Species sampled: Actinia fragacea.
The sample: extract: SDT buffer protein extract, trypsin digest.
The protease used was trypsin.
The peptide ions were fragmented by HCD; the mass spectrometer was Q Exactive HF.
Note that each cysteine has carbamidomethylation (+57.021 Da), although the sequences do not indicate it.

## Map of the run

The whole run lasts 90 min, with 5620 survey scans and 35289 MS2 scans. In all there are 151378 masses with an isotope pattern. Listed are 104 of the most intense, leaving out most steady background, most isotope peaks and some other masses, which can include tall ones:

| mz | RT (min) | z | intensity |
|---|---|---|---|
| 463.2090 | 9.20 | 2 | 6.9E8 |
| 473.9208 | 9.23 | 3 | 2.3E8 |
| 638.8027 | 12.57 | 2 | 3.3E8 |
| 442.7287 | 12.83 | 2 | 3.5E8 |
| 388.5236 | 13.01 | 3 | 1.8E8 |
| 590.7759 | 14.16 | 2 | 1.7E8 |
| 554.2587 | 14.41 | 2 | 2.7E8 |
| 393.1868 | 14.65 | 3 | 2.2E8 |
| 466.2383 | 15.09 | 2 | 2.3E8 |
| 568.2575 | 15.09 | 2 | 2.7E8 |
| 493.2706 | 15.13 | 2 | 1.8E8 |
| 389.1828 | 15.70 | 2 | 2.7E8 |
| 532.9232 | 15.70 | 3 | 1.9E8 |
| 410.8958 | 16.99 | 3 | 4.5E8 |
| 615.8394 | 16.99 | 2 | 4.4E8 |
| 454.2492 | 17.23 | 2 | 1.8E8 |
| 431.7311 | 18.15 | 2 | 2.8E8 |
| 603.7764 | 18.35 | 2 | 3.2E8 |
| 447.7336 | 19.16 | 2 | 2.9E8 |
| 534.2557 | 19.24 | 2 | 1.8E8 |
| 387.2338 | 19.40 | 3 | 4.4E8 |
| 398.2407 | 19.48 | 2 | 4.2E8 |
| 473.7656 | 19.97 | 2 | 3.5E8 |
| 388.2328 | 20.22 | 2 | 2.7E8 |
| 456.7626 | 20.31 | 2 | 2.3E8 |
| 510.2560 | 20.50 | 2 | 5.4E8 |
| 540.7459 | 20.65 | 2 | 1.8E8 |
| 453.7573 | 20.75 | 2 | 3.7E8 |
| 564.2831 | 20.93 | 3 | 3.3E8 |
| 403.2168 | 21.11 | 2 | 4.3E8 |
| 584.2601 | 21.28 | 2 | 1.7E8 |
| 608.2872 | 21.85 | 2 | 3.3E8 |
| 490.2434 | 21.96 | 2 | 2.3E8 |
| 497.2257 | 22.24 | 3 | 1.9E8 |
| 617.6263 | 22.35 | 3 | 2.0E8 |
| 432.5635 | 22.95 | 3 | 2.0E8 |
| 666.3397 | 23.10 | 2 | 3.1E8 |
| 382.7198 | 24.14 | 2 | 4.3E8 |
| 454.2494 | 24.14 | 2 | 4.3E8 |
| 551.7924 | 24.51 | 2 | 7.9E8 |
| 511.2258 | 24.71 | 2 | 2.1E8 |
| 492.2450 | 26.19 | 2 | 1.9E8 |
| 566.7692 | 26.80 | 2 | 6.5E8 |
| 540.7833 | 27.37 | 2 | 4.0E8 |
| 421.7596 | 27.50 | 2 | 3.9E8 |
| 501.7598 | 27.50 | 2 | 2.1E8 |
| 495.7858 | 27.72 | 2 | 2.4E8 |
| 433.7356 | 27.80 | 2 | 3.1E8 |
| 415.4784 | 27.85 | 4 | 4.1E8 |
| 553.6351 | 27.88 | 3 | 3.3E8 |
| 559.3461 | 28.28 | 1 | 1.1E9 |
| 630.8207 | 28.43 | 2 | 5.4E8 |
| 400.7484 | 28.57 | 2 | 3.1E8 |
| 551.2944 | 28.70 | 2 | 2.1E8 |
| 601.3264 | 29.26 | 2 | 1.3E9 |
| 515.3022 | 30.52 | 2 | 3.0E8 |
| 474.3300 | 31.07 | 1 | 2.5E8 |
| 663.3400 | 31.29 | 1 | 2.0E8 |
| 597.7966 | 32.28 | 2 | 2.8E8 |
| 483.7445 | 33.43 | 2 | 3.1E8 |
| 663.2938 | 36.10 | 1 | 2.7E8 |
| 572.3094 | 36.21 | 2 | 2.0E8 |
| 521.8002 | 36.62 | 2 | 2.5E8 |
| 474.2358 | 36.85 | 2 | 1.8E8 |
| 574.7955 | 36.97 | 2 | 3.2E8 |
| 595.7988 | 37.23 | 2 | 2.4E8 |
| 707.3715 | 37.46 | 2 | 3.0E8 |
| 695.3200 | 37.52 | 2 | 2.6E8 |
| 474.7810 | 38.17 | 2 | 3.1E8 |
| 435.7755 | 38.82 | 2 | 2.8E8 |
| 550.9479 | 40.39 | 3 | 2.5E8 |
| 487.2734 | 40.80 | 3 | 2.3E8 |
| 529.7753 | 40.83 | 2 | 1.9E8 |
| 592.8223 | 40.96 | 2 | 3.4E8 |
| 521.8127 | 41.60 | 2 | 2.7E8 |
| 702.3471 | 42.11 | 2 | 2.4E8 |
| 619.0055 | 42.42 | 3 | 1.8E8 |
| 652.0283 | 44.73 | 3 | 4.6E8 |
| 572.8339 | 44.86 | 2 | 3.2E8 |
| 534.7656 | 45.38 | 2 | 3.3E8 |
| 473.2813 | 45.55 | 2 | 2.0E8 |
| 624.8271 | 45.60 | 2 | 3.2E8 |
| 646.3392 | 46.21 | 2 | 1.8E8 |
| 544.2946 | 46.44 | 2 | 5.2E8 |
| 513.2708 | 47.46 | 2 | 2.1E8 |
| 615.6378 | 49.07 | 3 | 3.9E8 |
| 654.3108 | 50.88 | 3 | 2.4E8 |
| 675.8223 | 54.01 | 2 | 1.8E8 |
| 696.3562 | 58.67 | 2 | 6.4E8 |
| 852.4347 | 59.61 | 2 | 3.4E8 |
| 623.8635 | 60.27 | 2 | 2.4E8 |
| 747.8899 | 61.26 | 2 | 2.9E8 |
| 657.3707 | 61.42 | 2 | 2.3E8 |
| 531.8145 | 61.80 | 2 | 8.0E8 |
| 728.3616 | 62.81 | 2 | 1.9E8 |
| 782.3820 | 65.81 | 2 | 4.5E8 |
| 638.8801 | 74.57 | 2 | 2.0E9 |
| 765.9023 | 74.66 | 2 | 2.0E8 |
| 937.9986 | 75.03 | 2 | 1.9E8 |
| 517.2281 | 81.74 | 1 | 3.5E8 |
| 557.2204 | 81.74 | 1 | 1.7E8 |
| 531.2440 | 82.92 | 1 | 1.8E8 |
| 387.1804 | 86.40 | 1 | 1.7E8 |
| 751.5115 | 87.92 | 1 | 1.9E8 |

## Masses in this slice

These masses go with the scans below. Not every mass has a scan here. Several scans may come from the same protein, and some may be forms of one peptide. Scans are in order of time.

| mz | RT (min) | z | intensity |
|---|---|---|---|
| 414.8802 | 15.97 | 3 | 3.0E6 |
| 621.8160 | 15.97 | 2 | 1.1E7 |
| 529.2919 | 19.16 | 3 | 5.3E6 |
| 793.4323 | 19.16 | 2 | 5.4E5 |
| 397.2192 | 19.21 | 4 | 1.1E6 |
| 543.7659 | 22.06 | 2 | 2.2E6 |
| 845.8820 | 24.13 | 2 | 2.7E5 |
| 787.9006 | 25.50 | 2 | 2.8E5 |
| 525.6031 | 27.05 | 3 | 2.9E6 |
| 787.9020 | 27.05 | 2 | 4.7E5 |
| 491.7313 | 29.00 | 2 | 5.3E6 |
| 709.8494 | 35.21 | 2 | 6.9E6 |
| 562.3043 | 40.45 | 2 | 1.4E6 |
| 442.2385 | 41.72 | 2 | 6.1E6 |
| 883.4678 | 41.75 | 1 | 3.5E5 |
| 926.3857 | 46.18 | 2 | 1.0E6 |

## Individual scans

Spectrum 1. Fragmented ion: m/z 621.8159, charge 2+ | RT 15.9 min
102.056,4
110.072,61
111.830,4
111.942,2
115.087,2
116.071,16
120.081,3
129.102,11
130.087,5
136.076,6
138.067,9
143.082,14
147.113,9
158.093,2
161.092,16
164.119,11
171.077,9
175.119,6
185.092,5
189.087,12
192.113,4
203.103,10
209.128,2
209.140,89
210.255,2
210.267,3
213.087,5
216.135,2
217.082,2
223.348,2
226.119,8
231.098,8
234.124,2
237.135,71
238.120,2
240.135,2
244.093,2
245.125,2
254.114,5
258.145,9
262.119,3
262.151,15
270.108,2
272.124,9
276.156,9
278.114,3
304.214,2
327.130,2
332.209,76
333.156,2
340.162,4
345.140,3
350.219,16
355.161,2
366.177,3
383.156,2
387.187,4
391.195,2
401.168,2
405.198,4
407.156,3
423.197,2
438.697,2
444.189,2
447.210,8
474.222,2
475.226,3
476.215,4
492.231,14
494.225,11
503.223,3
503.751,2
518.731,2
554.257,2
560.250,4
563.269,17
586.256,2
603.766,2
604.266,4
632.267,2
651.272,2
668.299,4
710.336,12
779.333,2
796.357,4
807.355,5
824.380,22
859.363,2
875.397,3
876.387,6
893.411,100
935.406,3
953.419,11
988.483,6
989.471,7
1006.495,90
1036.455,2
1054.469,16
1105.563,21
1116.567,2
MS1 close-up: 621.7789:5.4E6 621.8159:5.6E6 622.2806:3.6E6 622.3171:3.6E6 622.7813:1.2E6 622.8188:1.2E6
Candidates:
1. HVLPQNYESR (99%)
From: Gelsolin-like protein 1 (LOC116300248, A0A6P8IA26, Actinia tenebrosa)
Matched peaks:
mz,ion
102.056,imm E
110.072,imm H
136.076,imm Y
158.093,y1-NH3
175.119,y1
189.087,int(ES-CO)
209.140,a2
217.082,int(ES)
226.119,int(PQ)
237.135,b2
245.125,y2-NH3
262.151,y2
278.114,int(NY)
332.209,b3-H2O
340.162,int(PQN)
350.219,b3
391.195,y3
407.156,int(NYE)
438.697,y7-NH3^2
447.210,y7^2
503.223,int(PQNY)
503.751,y8^2
554.257,y4
632.267,int(PQNYE)
651.272,y5-NH3
668.299,y5
779.333,y6-NH3
796.357,y6
875.397,y7-H2O
876.387,y7-NH3
893.411,y7
988.483,y8-H2O
989.471,y8-NH3
1006.495,y8
1105.563,y9

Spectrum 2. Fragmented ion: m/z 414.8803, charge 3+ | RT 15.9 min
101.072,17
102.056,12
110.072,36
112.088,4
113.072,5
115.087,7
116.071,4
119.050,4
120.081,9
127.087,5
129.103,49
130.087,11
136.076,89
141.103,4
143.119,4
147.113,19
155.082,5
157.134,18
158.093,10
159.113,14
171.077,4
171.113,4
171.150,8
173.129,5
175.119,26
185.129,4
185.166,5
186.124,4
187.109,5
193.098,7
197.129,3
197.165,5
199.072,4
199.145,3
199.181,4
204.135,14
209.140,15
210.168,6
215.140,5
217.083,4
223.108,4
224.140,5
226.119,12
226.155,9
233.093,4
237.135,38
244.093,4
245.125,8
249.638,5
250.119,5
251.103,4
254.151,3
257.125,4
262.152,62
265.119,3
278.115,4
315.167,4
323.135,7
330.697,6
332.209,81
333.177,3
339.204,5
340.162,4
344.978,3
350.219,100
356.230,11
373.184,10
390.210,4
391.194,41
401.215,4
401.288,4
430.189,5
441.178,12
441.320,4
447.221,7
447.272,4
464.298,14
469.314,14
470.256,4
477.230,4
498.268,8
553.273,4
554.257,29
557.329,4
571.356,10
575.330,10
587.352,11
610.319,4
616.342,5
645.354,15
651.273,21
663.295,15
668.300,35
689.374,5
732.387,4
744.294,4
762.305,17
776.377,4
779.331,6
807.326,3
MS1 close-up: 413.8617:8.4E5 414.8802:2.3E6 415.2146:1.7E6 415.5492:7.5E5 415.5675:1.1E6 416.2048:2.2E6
Same neutral mass as scan 1, at another charge and at about the same time. The peaks in common include scan 1's b2, b3, y1, y2, y3, y4 and y5.
Candidates:
1. HVLPQNYESR (99%)
From: Gelsolin-like protein 1 (LOC116300248, A0A6P8IA26, Actinia tenebrosa)
Matched peaks:
mz,ion
101.072,imm Q
102.056,imm E
110.072,imm H
112.088,imm R-NH3
136.076,imm Y
158.093,y1-NH3
175.119,y1
199.072,int(ES-H2O)
209.140,a2
217.083,int(ES)
224.140,b4^2
226.119,int(PQ)
237.135,b2
245.125,y2-NH3
250.119,int(NY-CO)
262.152,y2
278.115,int(NY)
332.209,b3-H2O
339.204,int(LPQ)
340.162,int(PQN)
350.219,b3
373.184,y3-H2O
391.194,y3
447.272,b4
554.257,y4
575.330,b5
651.273,y5-NH3
668.300,y5
689.374,b6
779.331,y6-NH3

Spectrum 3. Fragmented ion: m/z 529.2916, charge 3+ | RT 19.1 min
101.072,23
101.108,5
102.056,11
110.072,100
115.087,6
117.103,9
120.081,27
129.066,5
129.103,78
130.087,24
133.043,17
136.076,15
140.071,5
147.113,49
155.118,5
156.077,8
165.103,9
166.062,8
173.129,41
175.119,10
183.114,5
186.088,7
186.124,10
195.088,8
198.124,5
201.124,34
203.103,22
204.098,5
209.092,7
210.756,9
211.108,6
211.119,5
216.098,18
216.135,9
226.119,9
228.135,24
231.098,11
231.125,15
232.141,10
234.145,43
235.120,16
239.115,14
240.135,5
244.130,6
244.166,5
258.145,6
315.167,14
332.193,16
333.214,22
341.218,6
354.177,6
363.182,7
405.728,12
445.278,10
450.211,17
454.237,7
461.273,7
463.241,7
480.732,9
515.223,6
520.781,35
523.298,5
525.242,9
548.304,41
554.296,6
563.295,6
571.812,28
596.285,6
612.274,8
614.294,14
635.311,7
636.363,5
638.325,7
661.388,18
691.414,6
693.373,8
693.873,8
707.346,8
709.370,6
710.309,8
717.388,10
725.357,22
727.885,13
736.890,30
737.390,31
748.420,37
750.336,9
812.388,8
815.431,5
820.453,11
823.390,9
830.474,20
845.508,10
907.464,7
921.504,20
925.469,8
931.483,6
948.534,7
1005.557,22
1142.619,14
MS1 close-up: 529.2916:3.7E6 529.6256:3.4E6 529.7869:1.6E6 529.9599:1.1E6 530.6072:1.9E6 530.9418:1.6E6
Candidates:
1. LSDKHGSLSLSQVSK (99%)
From: Gelsolin-like protein 1 (LOC116300248, A0A6P8IA26, Actinia tenebrosa)
Matched peaks:
mz,ion
101.072,imm Q
101.108,imm K
110.072,imm H
129.103,y1-H2O
130.087,y1-NH3
147.113,y1
173.129,a2
183.114,b2-H2O
195.088,int(HG)
201.124,b2
216.098,int(SQ)
216.135,y2-H2O
228.135,int(QV)
234.145,y2
240.135,int(GSL-H2O)
244.130,int(DK)
258.145,int(GSL)
315.167,int(SQV)
333.214,y3
354.177,b7-H2O^2
363.182,b7^2
454.237,b9-H2O^2
461.273,y4
463.241,b9^2
548.304,y5
554.296,b11-H2O^2
563.295,b11^2
571.812,y11^2
638.325,b6
661.388,y6
693.373,y13^2
693.873,y13^2 M+1
707.346,b7-H2O
725.357,b7
727.885,y14-H2O^2
736.890,y14^2
737.390,y14^2 M+1
748.420,y7
907.464,b9-H2O
925.469,b9
948.534,y9
1005.557,y10
1142.619,y11

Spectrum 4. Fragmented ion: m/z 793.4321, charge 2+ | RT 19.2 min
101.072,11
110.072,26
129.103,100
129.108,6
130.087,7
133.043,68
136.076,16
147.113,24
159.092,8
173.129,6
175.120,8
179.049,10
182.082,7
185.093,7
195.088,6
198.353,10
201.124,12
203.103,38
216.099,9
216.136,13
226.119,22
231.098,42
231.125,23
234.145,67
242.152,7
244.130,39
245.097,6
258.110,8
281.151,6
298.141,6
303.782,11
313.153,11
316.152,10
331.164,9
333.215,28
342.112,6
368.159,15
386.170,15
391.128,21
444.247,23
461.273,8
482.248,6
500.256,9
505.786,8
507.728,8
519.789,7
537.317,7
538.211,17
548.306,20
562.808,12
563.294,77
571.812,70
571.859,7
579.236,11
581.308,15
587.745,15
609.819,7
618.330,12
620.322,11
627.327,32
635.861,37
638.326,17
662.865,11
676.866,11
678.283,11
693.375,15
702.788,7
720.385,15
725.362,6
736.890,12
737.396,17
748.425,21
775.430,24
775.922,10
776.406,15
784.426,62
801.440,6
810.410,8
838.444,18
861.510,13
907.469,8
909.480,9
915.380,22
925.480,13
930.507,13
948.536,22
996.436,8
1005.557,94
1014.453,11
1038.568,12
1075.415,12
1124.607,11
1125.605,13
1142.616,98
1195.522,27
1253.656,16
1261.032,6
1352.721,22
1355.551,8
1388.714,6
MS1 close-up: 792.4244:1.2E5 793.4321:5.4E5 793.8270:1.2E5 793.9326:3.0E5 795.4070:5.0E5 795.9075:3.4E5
The same neutral mass as scan 3, at another charge and at about the same time. Shared peaks include scan 3's y5, y7, y9, y10, y11, y11^2, y13^2 and y14^2.
Candidates:
1. LSDKHGSLSLSQVSK (99%)
From: Gelsolin-like protein 1 (LOC116300248, A0A6P8IA26, Actinia tenebrosa)
Matched peaks:
mz,ion
101.072,imm Q
110.072,imm H
129.103,y1-H2O
130.087,y1-NH3
147.113,y1
173.129,a2
195.088,int(HG)
201.124,b2
216.099,int(SQ)
216.136,y2-H2O
234.145,y2
244.130,int(DK)
298.141,b3-H2O
313.153,int(SDK-H2O)
316.152,b3
331.164,int(SDK)
333.215,y3
444.247,b4
461.273,y4
519.789,b10^2
548.306,y5
562.808,y11-H2O^2
563.294,b11^2
571.812,y11^2
581.308,b5
618.330,b12-H2O^2
620.322,b6-H2O
627.327,b12^2
635.861,y12^2
638.326,b6
676.866,b13^2
693.375,y13^2
720.385,b14^2
725.362,b7
736.890,y14^2
737.396,y14^2 M+1
748.425,y7
784.426,p-H2O^2
838.444,b8
861.510,y8
907.469,b9-H2O
925.480,b9
948.536,y9
1005.557,y10
1038.568,b10
1124.607,y11-H2O
1125.605,b11
1142.616,y11
1253.656,b12
1352.721,b13

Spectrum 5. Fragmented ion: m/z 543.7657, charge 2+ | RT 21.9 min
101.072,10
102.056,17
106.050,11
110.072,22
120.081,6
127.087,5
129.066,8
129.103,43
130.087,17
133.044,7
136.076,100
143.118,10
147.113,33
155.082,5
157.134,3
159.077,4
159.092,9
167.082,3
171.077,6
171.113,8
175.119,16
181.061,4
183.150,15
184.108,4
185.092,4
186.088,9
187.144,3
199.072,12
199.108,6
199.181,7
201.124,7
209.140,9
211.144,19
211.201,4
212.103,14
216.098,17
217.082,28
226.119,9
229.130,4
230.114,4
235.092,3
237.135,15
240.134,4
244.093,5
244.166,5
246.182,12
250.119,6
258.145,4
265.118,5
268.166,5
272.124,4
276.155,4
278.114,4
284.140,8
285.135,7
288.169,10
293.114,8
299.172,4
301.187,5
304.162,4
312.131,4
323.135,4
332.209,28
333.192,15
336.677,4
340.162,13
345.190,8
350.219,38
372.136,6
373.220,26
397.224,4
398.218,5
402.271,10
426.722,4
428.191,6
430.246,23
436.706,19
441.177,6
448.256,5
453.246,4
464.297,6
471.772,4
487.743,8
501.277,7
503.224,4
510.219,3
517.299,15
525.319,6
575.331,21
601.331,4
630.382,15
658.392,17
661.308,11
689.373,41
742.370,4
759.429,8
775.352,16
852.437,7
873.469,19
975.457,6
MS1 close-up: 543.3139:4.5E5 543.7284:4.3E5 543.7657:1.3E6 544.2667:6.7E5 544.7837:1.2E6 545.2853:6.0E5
Compared with scan 1, this peptide measures about 156.10 Da lighter. Shared peaks include that scan's b2 and b3. Shifted by that mass: that scan's y2 to 106.050 (y1 here), y3 to 235.092 (y2 here).
Candidates:
1. HVLPQNYES (98%)
From: Gelsolin-like protein 1 (LOC116300248, A0A6P8IA26, Actinia tenebrosa)
Matched peaks:
mz,ion
101.072,imm Q
102.056,imm E
106.050,y1
110.072,imm H
136.076,imm Y
209.140,a2
217.082,y2-H2O
235.092,y2
237.135,b2
288.169,b5^2
332.209,b3-H2O
336.677,b6-NH3^2
340.162,int(PQN)
345.190,b6^2
350.219,b3
426.722,b7^2
453.246,int(LPQN)
503.224,int(PQNY)
575.331,b5
689.373,b6
852.437,b7

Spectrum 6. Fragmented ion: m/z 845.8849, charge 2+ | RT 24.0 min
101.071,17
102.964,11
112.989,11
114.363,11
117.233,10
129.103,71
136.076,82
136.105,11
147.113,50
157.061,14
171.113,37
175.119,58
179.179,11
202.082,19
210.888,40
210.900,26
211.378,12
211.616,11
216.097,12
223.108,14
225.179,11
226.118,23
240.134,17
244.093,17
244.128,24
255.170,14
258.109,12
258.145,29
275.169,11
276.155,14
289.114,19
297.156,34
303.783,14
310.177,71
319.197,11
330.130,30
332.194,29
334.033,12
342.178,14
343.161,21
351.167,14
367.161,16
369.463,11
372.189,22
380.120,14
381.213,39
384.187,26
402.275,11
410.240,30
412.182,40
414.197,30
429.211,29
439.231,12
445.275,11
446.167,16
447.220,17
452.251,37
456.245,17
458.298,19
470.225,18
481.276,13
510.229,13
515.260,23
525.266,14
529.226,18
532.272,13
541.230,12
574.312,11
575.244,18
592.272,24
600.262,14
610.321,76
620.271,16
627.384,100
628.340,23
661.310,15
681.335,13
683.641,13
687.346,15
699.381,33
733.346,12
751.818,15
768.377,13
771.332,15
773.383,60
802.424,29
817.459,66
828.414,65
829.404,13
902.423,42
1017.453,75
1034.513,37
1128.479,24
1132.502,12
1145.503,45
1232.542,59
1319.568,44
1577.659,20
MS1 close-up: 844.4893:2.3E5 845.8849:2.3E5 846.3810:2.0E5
Candidates:
1. IGSNSSQDEYGTAAYK (99%)
From: Gelsolin-like protein 1 (LOC116300248, A0A6P8IA26, Actinia tenebrosa)
Matched peaks:
mz,ion
101.071,imm Q
129.103,y1-H2O
136.076,imm Y
147.113,y1
171.113,b2
226.118,int(TAA-H2O)
240.134,b3-H2O
244.128,int(TAA)
258.145,b3
289.114,int(SNS)
310.177,y2
372.189,b4
381.213,y3
452.251,y4
529.226,b6-NH3
610.321,y6
751.818,y14-H2O^2
771.332,b8-H2O
773.383,y7
902.423,y8
1017.453,y9
1128.479,y10-NH3
1145.503,y10
1232.542,y11
1319.568,y12
1577.659,y15

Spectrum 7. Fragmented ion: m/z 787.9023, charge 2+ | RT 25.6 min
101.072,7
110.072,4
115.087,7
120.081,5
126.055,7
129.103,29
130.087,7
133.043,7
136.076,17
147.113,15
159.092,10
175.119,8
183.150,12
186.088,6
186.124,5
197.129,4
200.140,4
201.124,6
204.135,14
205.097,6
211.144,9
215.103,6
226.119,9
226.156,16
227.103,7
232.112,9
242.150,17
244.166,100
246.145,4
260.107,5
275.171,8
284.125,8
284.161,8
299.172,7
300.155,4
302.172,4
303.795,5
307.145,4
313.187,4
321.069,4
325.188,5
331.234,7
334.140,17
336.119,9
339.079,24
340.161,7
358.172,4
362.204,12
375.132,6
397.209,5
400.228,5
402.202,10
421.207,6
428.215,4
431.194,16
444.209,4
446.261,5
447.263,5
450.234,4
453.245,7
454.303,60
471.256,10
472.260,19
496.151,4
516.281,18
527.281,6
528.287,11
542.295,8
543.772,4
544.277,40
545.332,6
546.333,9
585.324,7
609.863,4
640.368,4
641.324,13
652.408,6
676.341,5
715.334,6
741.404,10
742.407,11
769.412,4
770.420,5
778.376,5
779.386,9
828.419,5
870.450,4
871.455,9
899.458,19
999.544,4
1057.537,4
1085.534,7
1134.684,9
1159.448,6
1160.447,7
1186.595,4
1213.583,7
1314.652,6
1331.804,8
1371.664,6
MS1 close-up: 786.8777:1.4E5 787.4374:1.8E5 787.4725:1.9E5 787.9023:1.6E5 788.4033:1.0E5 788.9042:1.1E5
Candidates:
1. REAAGTELAWQSAGK (99%)
From: Gelsolin-like protein 1 (LOC116300248, A0A6P8IA26, Actinia tenebrosa)
Matched peaks:
mz,ion
101.072,imm Q
129.103,y1-H2O
130.087,y1-NH3
147.113,y1
159.092,imm W
186.124,y2-H2O
204.135,y2
275.171,y3
340.161,b3-NH3
358.172,b7^2
362.204,y4
450.234,b9^2
472.260,y5-H2O
676.341,y6
715.334,b7
779.386,p-NH3^2
828.419,b8
899.458,b9
1057.537,a10
1085.534,b10
1213.583,b11
1371.664,b13

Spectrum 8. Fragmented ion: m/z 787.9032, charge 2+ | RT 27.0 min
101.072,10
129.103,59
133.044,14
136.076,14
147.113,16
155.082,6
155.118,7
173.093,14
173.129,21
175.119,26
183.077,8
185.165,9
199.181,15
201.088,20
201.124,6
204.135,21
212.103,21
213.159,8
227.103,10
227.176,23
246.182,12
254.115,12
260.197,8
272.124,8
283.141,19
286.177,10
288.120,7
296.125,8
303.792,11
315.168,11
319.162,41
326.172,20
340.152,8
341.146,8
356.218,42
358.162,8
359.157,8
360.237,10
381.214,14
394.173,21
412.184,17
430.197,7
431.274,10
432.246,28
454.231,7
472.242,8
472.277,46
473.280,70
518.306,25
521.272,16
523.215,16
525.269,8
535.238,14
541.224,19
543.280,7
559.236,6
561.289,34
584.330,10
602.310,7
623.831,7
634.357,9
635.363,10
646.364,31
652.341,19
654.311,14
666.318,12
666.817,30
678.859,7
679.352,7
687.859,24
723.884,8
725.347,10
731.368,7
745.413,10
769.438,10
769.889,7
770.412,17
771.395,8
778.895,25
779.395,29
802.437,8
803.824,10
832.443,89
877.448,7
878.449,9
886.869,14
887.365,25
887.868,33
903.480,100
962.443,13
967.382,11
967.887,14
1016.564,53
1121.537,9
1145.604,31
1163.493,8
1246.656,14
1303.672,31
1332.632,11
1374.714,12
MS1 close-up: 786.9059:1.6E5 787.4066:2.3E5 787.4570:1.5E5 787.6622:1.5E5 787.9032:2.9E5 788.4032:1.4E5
Candidates:
1. EAAGTELAWQSAGKR (99%)
From: Gelsolin-like protein 1 (LOC116300248, A0A6P8IA26, Actinia tenebrosa)
Matched peaks:
mz,ion
101.072,imm Q
173.093,a2
175.119,y1
183.077,b2-H2O
201.088,b2
254.115,b3-H2O
272.124,b3
288.120,int(GTE)
359.157,int(AGTE)
360.237,y3
412.184,b5-H2O
430.197,b5
431.274,y4
518.306,y5
541.224,b6-H2O
559.236,b6
623.831,y11^2
646.364,y6
652.341,y12^2
654.311,b7-H2O
678.859,y13-H2O^2
679.352,y13-NH3^2
687.859,y13^2
725.347,b8-H2O
778.895,p-H2O^2
779.395,p-H2O^2 M+1
832.443,y7
903.480,y8
1016.564,y9
1145.604,y10
1246.656,y11
1303.672,y12
1374.714,y13

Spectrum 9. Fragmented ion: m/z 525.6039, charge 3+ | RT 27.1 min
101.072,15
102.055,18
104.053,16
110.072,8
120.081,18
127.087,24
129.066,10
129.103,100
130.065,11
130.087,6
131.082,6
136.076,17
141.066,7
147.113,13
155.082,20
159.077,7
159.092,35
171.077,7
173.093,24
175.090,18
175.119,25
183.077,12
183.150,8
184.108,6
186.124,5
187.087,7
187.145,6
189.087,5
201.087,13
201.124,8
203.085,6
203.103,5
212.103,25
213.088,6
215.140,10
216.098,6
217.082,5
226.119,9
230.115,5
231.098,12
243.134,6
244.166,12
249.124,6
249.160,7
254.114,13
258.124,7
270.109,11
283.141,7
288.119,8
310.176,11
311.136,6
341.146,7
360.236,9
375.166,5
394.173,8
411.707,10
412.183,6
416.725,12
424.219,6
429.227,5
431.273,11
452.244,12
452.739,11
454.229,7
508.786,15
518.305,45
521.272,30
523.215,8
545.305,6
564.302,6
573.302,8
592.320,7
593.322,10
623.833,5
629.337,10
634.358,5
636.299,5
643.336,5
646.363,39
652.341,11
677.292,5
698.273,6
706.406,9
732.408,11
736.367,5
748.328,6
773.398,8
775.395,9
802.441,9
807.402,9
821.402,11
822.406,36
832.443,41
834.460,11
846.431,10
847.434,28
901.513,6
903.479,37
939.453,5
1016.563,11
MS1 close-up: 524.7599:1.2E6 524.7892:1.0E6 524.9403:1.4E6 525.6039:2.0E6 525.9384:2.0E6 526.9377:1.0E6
The same neutral mass as scan 8, at another charge and at about the same time. The peaks in common include scan 8's y4, y5, y6, y7, y8, y9, y11^2 and y12^2.
Candidates:
1. EAAGTELAWQSAGKR (99%)
From: Gelsolin-like protein 1 (LOC116300248, A0A6P8IA26, Actinia tenebrosa)
Matched peaks:
mz,ion
101.072,imm Q
102.055,a1
159.092,imm W
173.093,a2
175.119,y1
183.077,b2-H2O
201.087,b2
212.103,int(AGT-H2O)
216.098,int(SAG)
230.115,int(AGT)
254.114,b3-H2O
270.109,int(GTE-H2O)
288.119,int(GTE)
311.136,b4-H2O
360.236,y3
412.183,b5-H2O
416.725,y7^2
431.273,y4
452.244,y8^2
508.786,y9^2
518.305,y5
564.302,y10-H2O^2
573.302,y10^2
623.833,y11^2
629.337,y6-NH3
643.336,y12-H2O^2
646.363,y6
652.341,y12^2
832.443,y7
903.479,y8
1016.563,y9

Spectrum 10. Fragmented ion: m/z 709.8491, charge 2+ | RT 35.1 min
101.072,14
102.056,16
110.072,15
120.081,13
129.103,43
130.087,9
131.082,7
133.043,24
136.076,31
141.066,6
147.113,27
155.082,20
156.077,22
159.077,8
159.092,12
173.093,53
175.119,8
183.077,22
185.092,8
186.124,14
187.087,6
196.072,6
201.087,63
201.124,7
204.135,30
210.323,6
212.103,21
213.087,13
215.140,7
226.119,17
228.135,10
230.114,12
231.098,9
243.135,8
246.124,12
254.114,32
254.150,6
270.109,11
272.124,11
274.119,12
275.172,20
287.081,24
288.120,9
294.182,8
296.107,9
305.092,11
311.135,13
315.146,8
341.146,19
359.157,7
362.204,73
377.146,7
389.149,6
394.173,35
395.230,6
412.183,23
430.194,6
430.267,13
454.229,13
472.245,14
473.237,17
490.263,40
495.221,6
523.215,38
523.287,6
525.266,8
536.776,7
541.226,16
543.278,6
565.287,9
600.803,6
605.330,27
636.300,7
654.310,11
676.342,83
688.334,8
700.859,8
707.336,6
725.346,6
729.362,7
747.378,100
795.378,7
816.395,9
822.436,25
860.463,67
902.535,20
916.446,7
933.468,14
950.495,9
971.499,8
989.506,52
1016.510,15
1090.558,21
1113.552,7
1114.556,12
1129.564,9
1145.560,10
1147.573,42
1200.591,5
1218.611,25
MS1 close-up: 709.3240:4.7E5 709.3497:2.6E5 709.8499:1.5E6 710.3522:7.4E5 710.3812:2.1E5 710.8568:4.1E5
Compared with scan 9, this peptide measures about 156.11 Da lighter. The peaks in common include that scan's b2. Moved by the same mass: that scan's y3 to 204.135 (y2 here), y4 to 275.172 (y3 here), y5 to 362.204 (y4 here), y6 to 490.263 (y5 here), y7 to 676.342 (y6 here).
Candidates:
1. EAAGTELAWQSAGK (99%)
From: Gelsolin-like protein 1 (LOC116300248, A0A6P8IA26, Actinia tenebrosa)
Matched peaks:
mz,ion
101.072,imm Q
102.056,a1
129.103,y1-H2O
130.087,y1-NH3
131.082,int(GT-CO)
141.066,int(GT-H2O)
147.113,y1
159.077,int(GT)
159.092,imm W
173.093,a2
183.077,b2-H2O
186.124,y2-H2O
201.087,b2
204.135,y2
212.103,int(AGT-H2O)
213.087,int(TE-H2O)
215.140,int(EL-CO)
230.114,int(AGT)
231.098,int(TE)
243.135,int(EL)
254.114,b3-H2O
270.109,int(GTE-H2O)
272.124,b3
275.172,y3
288.120,int(GTE)
311.135,b4-H2O
315.146,int(WQ)
359.157,int(AGTE)
362.204,y4
412.183,b5-H2O
430.194,b5
473.237,y5-NH3
490.263,y5
536.776,y10-H2O^2
541.226,b6-H2O
565.287,y11-H2O^2
600.803,y12-H2O^2
654.310,b7-H2O
676.342,y6
725.346,b8-H2O
729.362,y7-H2O
747.378,y7
860.463,y8
971.499,y9-H2O
989.506,y9
1090.558,y10
1129.564,y11-H2O
1147.573,y11
1200.591,y12-H2O
1218.611,y12

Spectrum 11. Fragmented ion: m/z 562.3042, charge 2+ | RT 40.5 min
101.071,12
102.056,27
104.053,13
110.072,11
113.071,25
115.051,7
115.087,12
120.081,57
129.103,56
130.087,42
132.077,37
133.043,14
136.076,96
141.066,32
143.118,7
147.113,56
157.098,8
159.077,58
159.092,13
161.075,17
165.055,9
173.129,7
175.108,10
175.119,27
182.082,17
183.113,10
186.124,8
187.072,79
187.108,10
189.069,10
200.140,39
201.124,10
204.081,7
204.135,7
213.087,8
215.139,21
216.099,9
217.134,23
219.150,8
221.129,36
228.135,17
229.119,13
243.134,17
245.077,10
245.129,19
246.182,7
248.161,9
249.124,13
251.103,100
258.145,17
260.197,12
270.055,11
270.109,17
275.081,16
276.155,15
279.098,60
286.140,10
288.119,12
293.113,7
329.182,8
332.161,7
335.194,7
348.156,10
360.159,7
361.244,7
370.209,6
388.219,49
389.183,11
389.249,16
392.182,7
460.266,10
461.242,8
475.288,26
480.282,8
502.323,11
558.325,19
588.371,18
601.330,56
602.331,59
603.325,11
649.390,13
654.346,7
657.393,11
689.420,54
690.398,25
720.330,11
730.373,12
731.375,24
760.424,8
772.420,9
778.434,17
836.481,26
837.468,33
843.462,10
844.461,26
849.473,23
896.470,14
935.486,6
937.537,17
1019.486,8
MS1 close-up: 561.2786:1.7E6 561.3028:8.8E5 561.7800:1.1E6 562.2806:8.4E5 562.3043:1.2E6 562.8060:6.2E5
Candidates:
1. GETFTINTLK (99%)
From: Beta,beta-carotene 9',10'-oxygenase-like (LOC116295436, A0A6P8HRU3, Actinia tenebrosa)
Matched peaks:
mz,ion
102.056,imm E
120.081,imm F
129.103,y1-H2O
130.087,y1-NH3
147.113,y1
159.077,a2
187.072,b2
260.197,y2
270.109,b3-H2O
288.119,b3
329.182,int(TIN)
361.244,y3
460.266,y8-H2O^2
475.288,y4
588.371,y5
689.420,y6
836.481,y7
937.537,y8
Apparently also in the isolation window: DYLEPDTIR (2+), giving y1 175.119, b2 279.098, y3 389.249, b3 392.182, y5 601.330, y6 730.373, y7 843.462

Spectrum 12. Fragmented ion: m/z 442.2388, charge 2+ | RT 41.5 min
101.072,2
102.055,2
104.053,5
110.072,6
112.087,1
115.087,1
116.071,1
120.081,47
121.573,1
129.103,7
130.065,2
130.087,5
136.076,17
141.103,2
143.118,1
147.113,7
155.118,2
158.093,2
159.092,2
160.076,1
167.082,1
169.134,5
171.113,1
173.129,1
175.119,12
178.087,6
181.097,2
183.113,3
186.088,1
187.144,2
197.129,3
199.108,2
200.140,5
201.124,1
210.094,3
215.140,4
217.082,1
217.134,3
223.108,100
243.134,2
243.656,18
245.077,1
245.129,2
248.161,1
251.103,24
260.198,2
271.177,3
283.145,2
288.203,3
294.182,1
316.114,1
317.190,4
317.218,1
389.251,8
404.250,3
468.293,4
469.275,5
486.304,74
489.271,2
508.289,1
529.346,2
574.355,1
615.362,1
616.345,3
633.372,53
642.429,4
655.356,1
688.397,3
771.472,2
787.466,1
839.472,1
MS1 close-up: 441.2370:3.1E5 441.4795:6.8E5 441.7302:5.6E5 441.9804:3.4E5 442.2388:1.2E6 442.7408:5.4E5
Candidates:
1. SYFPTLR (99%)
From: Gelsolin-like protein 1 (LOC116300248, A0A6P8IA26, Actinia tenebrosa)
Matched peaks:
mz,ion
112.087,imm R-NH3
120.081,imm F
136.076,imm Y
158.093,y1-NH3
171.113,int(PT-CO)
175.119,y1
181.097,int(PT-H2O)
187.144,int(TL-CO)
197.129,int(TL-H2O)
199.108,int(PT)
215.140,int(TL)
217.134,int(FP-CO)
223.108,a2
243.656,y4^2
245.129,int(FP)
251.103,b2
271.177,y2-NH3
288.203,y2
317.190,y5^2
389.251,y3
468.293,y4-H2O
469.275,y4-NH3
486.304,y4
615.362,y5-H2O
616.345,y5-NH3
633.372,y5

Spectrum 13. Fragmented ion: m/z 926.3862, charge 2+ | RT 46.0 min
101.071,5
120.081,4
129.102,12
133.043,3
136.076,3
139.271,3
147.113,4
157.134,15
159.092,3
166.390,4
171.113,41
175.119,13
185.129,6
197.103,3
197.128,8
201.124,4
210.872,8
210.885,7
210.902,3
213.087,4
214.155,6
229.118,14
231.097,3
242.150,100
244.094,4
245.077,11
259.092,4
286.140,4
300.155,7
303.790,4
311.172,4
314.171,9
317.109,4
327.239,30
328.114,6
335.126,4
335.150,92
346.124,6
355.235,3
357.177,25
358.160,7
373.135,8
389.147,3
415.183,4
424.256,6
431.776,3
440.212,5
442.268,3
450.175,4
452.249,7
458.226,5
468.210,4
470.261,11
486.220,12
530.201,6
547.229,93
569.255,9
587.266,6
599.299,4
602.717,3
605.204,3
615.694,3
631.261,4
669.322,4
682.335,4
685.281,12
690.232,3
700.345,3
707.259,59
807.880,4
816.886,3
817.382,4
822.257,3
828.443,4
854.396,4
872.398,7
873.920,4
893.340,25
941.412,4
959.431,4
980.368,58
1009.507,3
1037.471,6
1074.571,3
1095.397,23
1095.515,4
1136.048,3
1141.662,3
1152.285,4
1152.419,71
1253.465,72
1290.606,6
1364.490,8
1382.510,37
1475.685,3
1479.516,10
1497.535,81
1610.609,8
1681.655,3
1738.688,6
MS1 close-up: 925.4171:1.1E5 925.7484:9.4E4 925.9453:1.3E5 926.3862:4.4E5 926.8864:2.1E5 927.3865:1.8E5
Candidates: none found

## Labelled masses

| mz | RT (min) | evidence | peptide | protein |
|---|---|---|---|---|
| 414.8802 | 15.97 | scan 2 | HVLPQNYESR | Gelsolin-like protein 1 (A0A6P8IA26) |
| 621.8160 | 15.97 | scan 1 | HVLPQNYESR | Gelsolin-like protein 1 (A0A6P8IA26) |
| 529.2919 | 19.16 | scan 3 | LSDKHGSLSLSQVSK | Gelsolin-like protein 1 (A0A6P8IA26) |
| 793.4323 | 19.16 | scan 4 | LSDKHGSLSLSQVSK | Gelsolin-like protein 1 (A0A6P8IA26) |
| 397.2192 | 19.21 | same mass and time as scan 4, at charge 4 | LSDKHGSLSLSQVSK | Gelsolin-like protein 1 (A0A6P8IA26) |
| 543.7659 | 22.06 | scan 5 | HVLPQNYES | Gelsolin-like protein 1 (A0A6P8IA26) |
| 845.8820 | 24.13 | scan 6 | IGSNSSQDEYGTAAYK | Gelsolin-like protein 1 (A0A6P8IA26) |
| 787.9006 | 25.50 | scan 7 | REAAGTELAWQSAGK | Gelsolin-like protein 1 (A0A6P8IA26) |
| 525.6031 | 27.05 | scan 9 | EAAGTELAWQSAGKR | Gelsolin-like protein 1 (A0A6P8IA26) |
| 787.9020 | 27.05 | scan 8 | EAAGTELAWQSAGKR | Gelsolin-like protein 1 (A0A6P8IA26) |
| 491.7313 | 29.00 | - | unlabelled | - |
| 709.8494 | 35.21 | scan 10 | EAAGTELAWQSAGK | Gelsolin-like protein 1 (A0A6P8IA26) |
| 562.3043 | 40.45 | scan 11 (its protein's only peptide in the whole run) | GETFTINTLK | Beta,beta-carotene 9',10'-oxygenase-like (A0A6P8HRU3) (rests on one peptide) |
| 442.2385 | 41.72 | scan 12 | SYFPTLR | Gelsolin-like protein 1 (A0A6P8IA26) |
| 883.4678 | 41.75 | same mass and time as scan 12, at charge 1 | SYFPTLR | Gelsolin-like protein 1 (A0A6P8IA26) |
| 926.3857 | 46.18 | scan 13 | unlabelled | - |

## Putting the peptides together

- Scans 1, 2, 3, 4, 5, 6, 7, 8, 9, 10 and 12: 8 peptides of Gelsolin-like protein 1 (LOC116300248, A0A6P8IA26, Actinia tenebrosa). These scans cover residues 31-46, 98-113, 141-147, 159-168 and 279-293 of its 366 residues.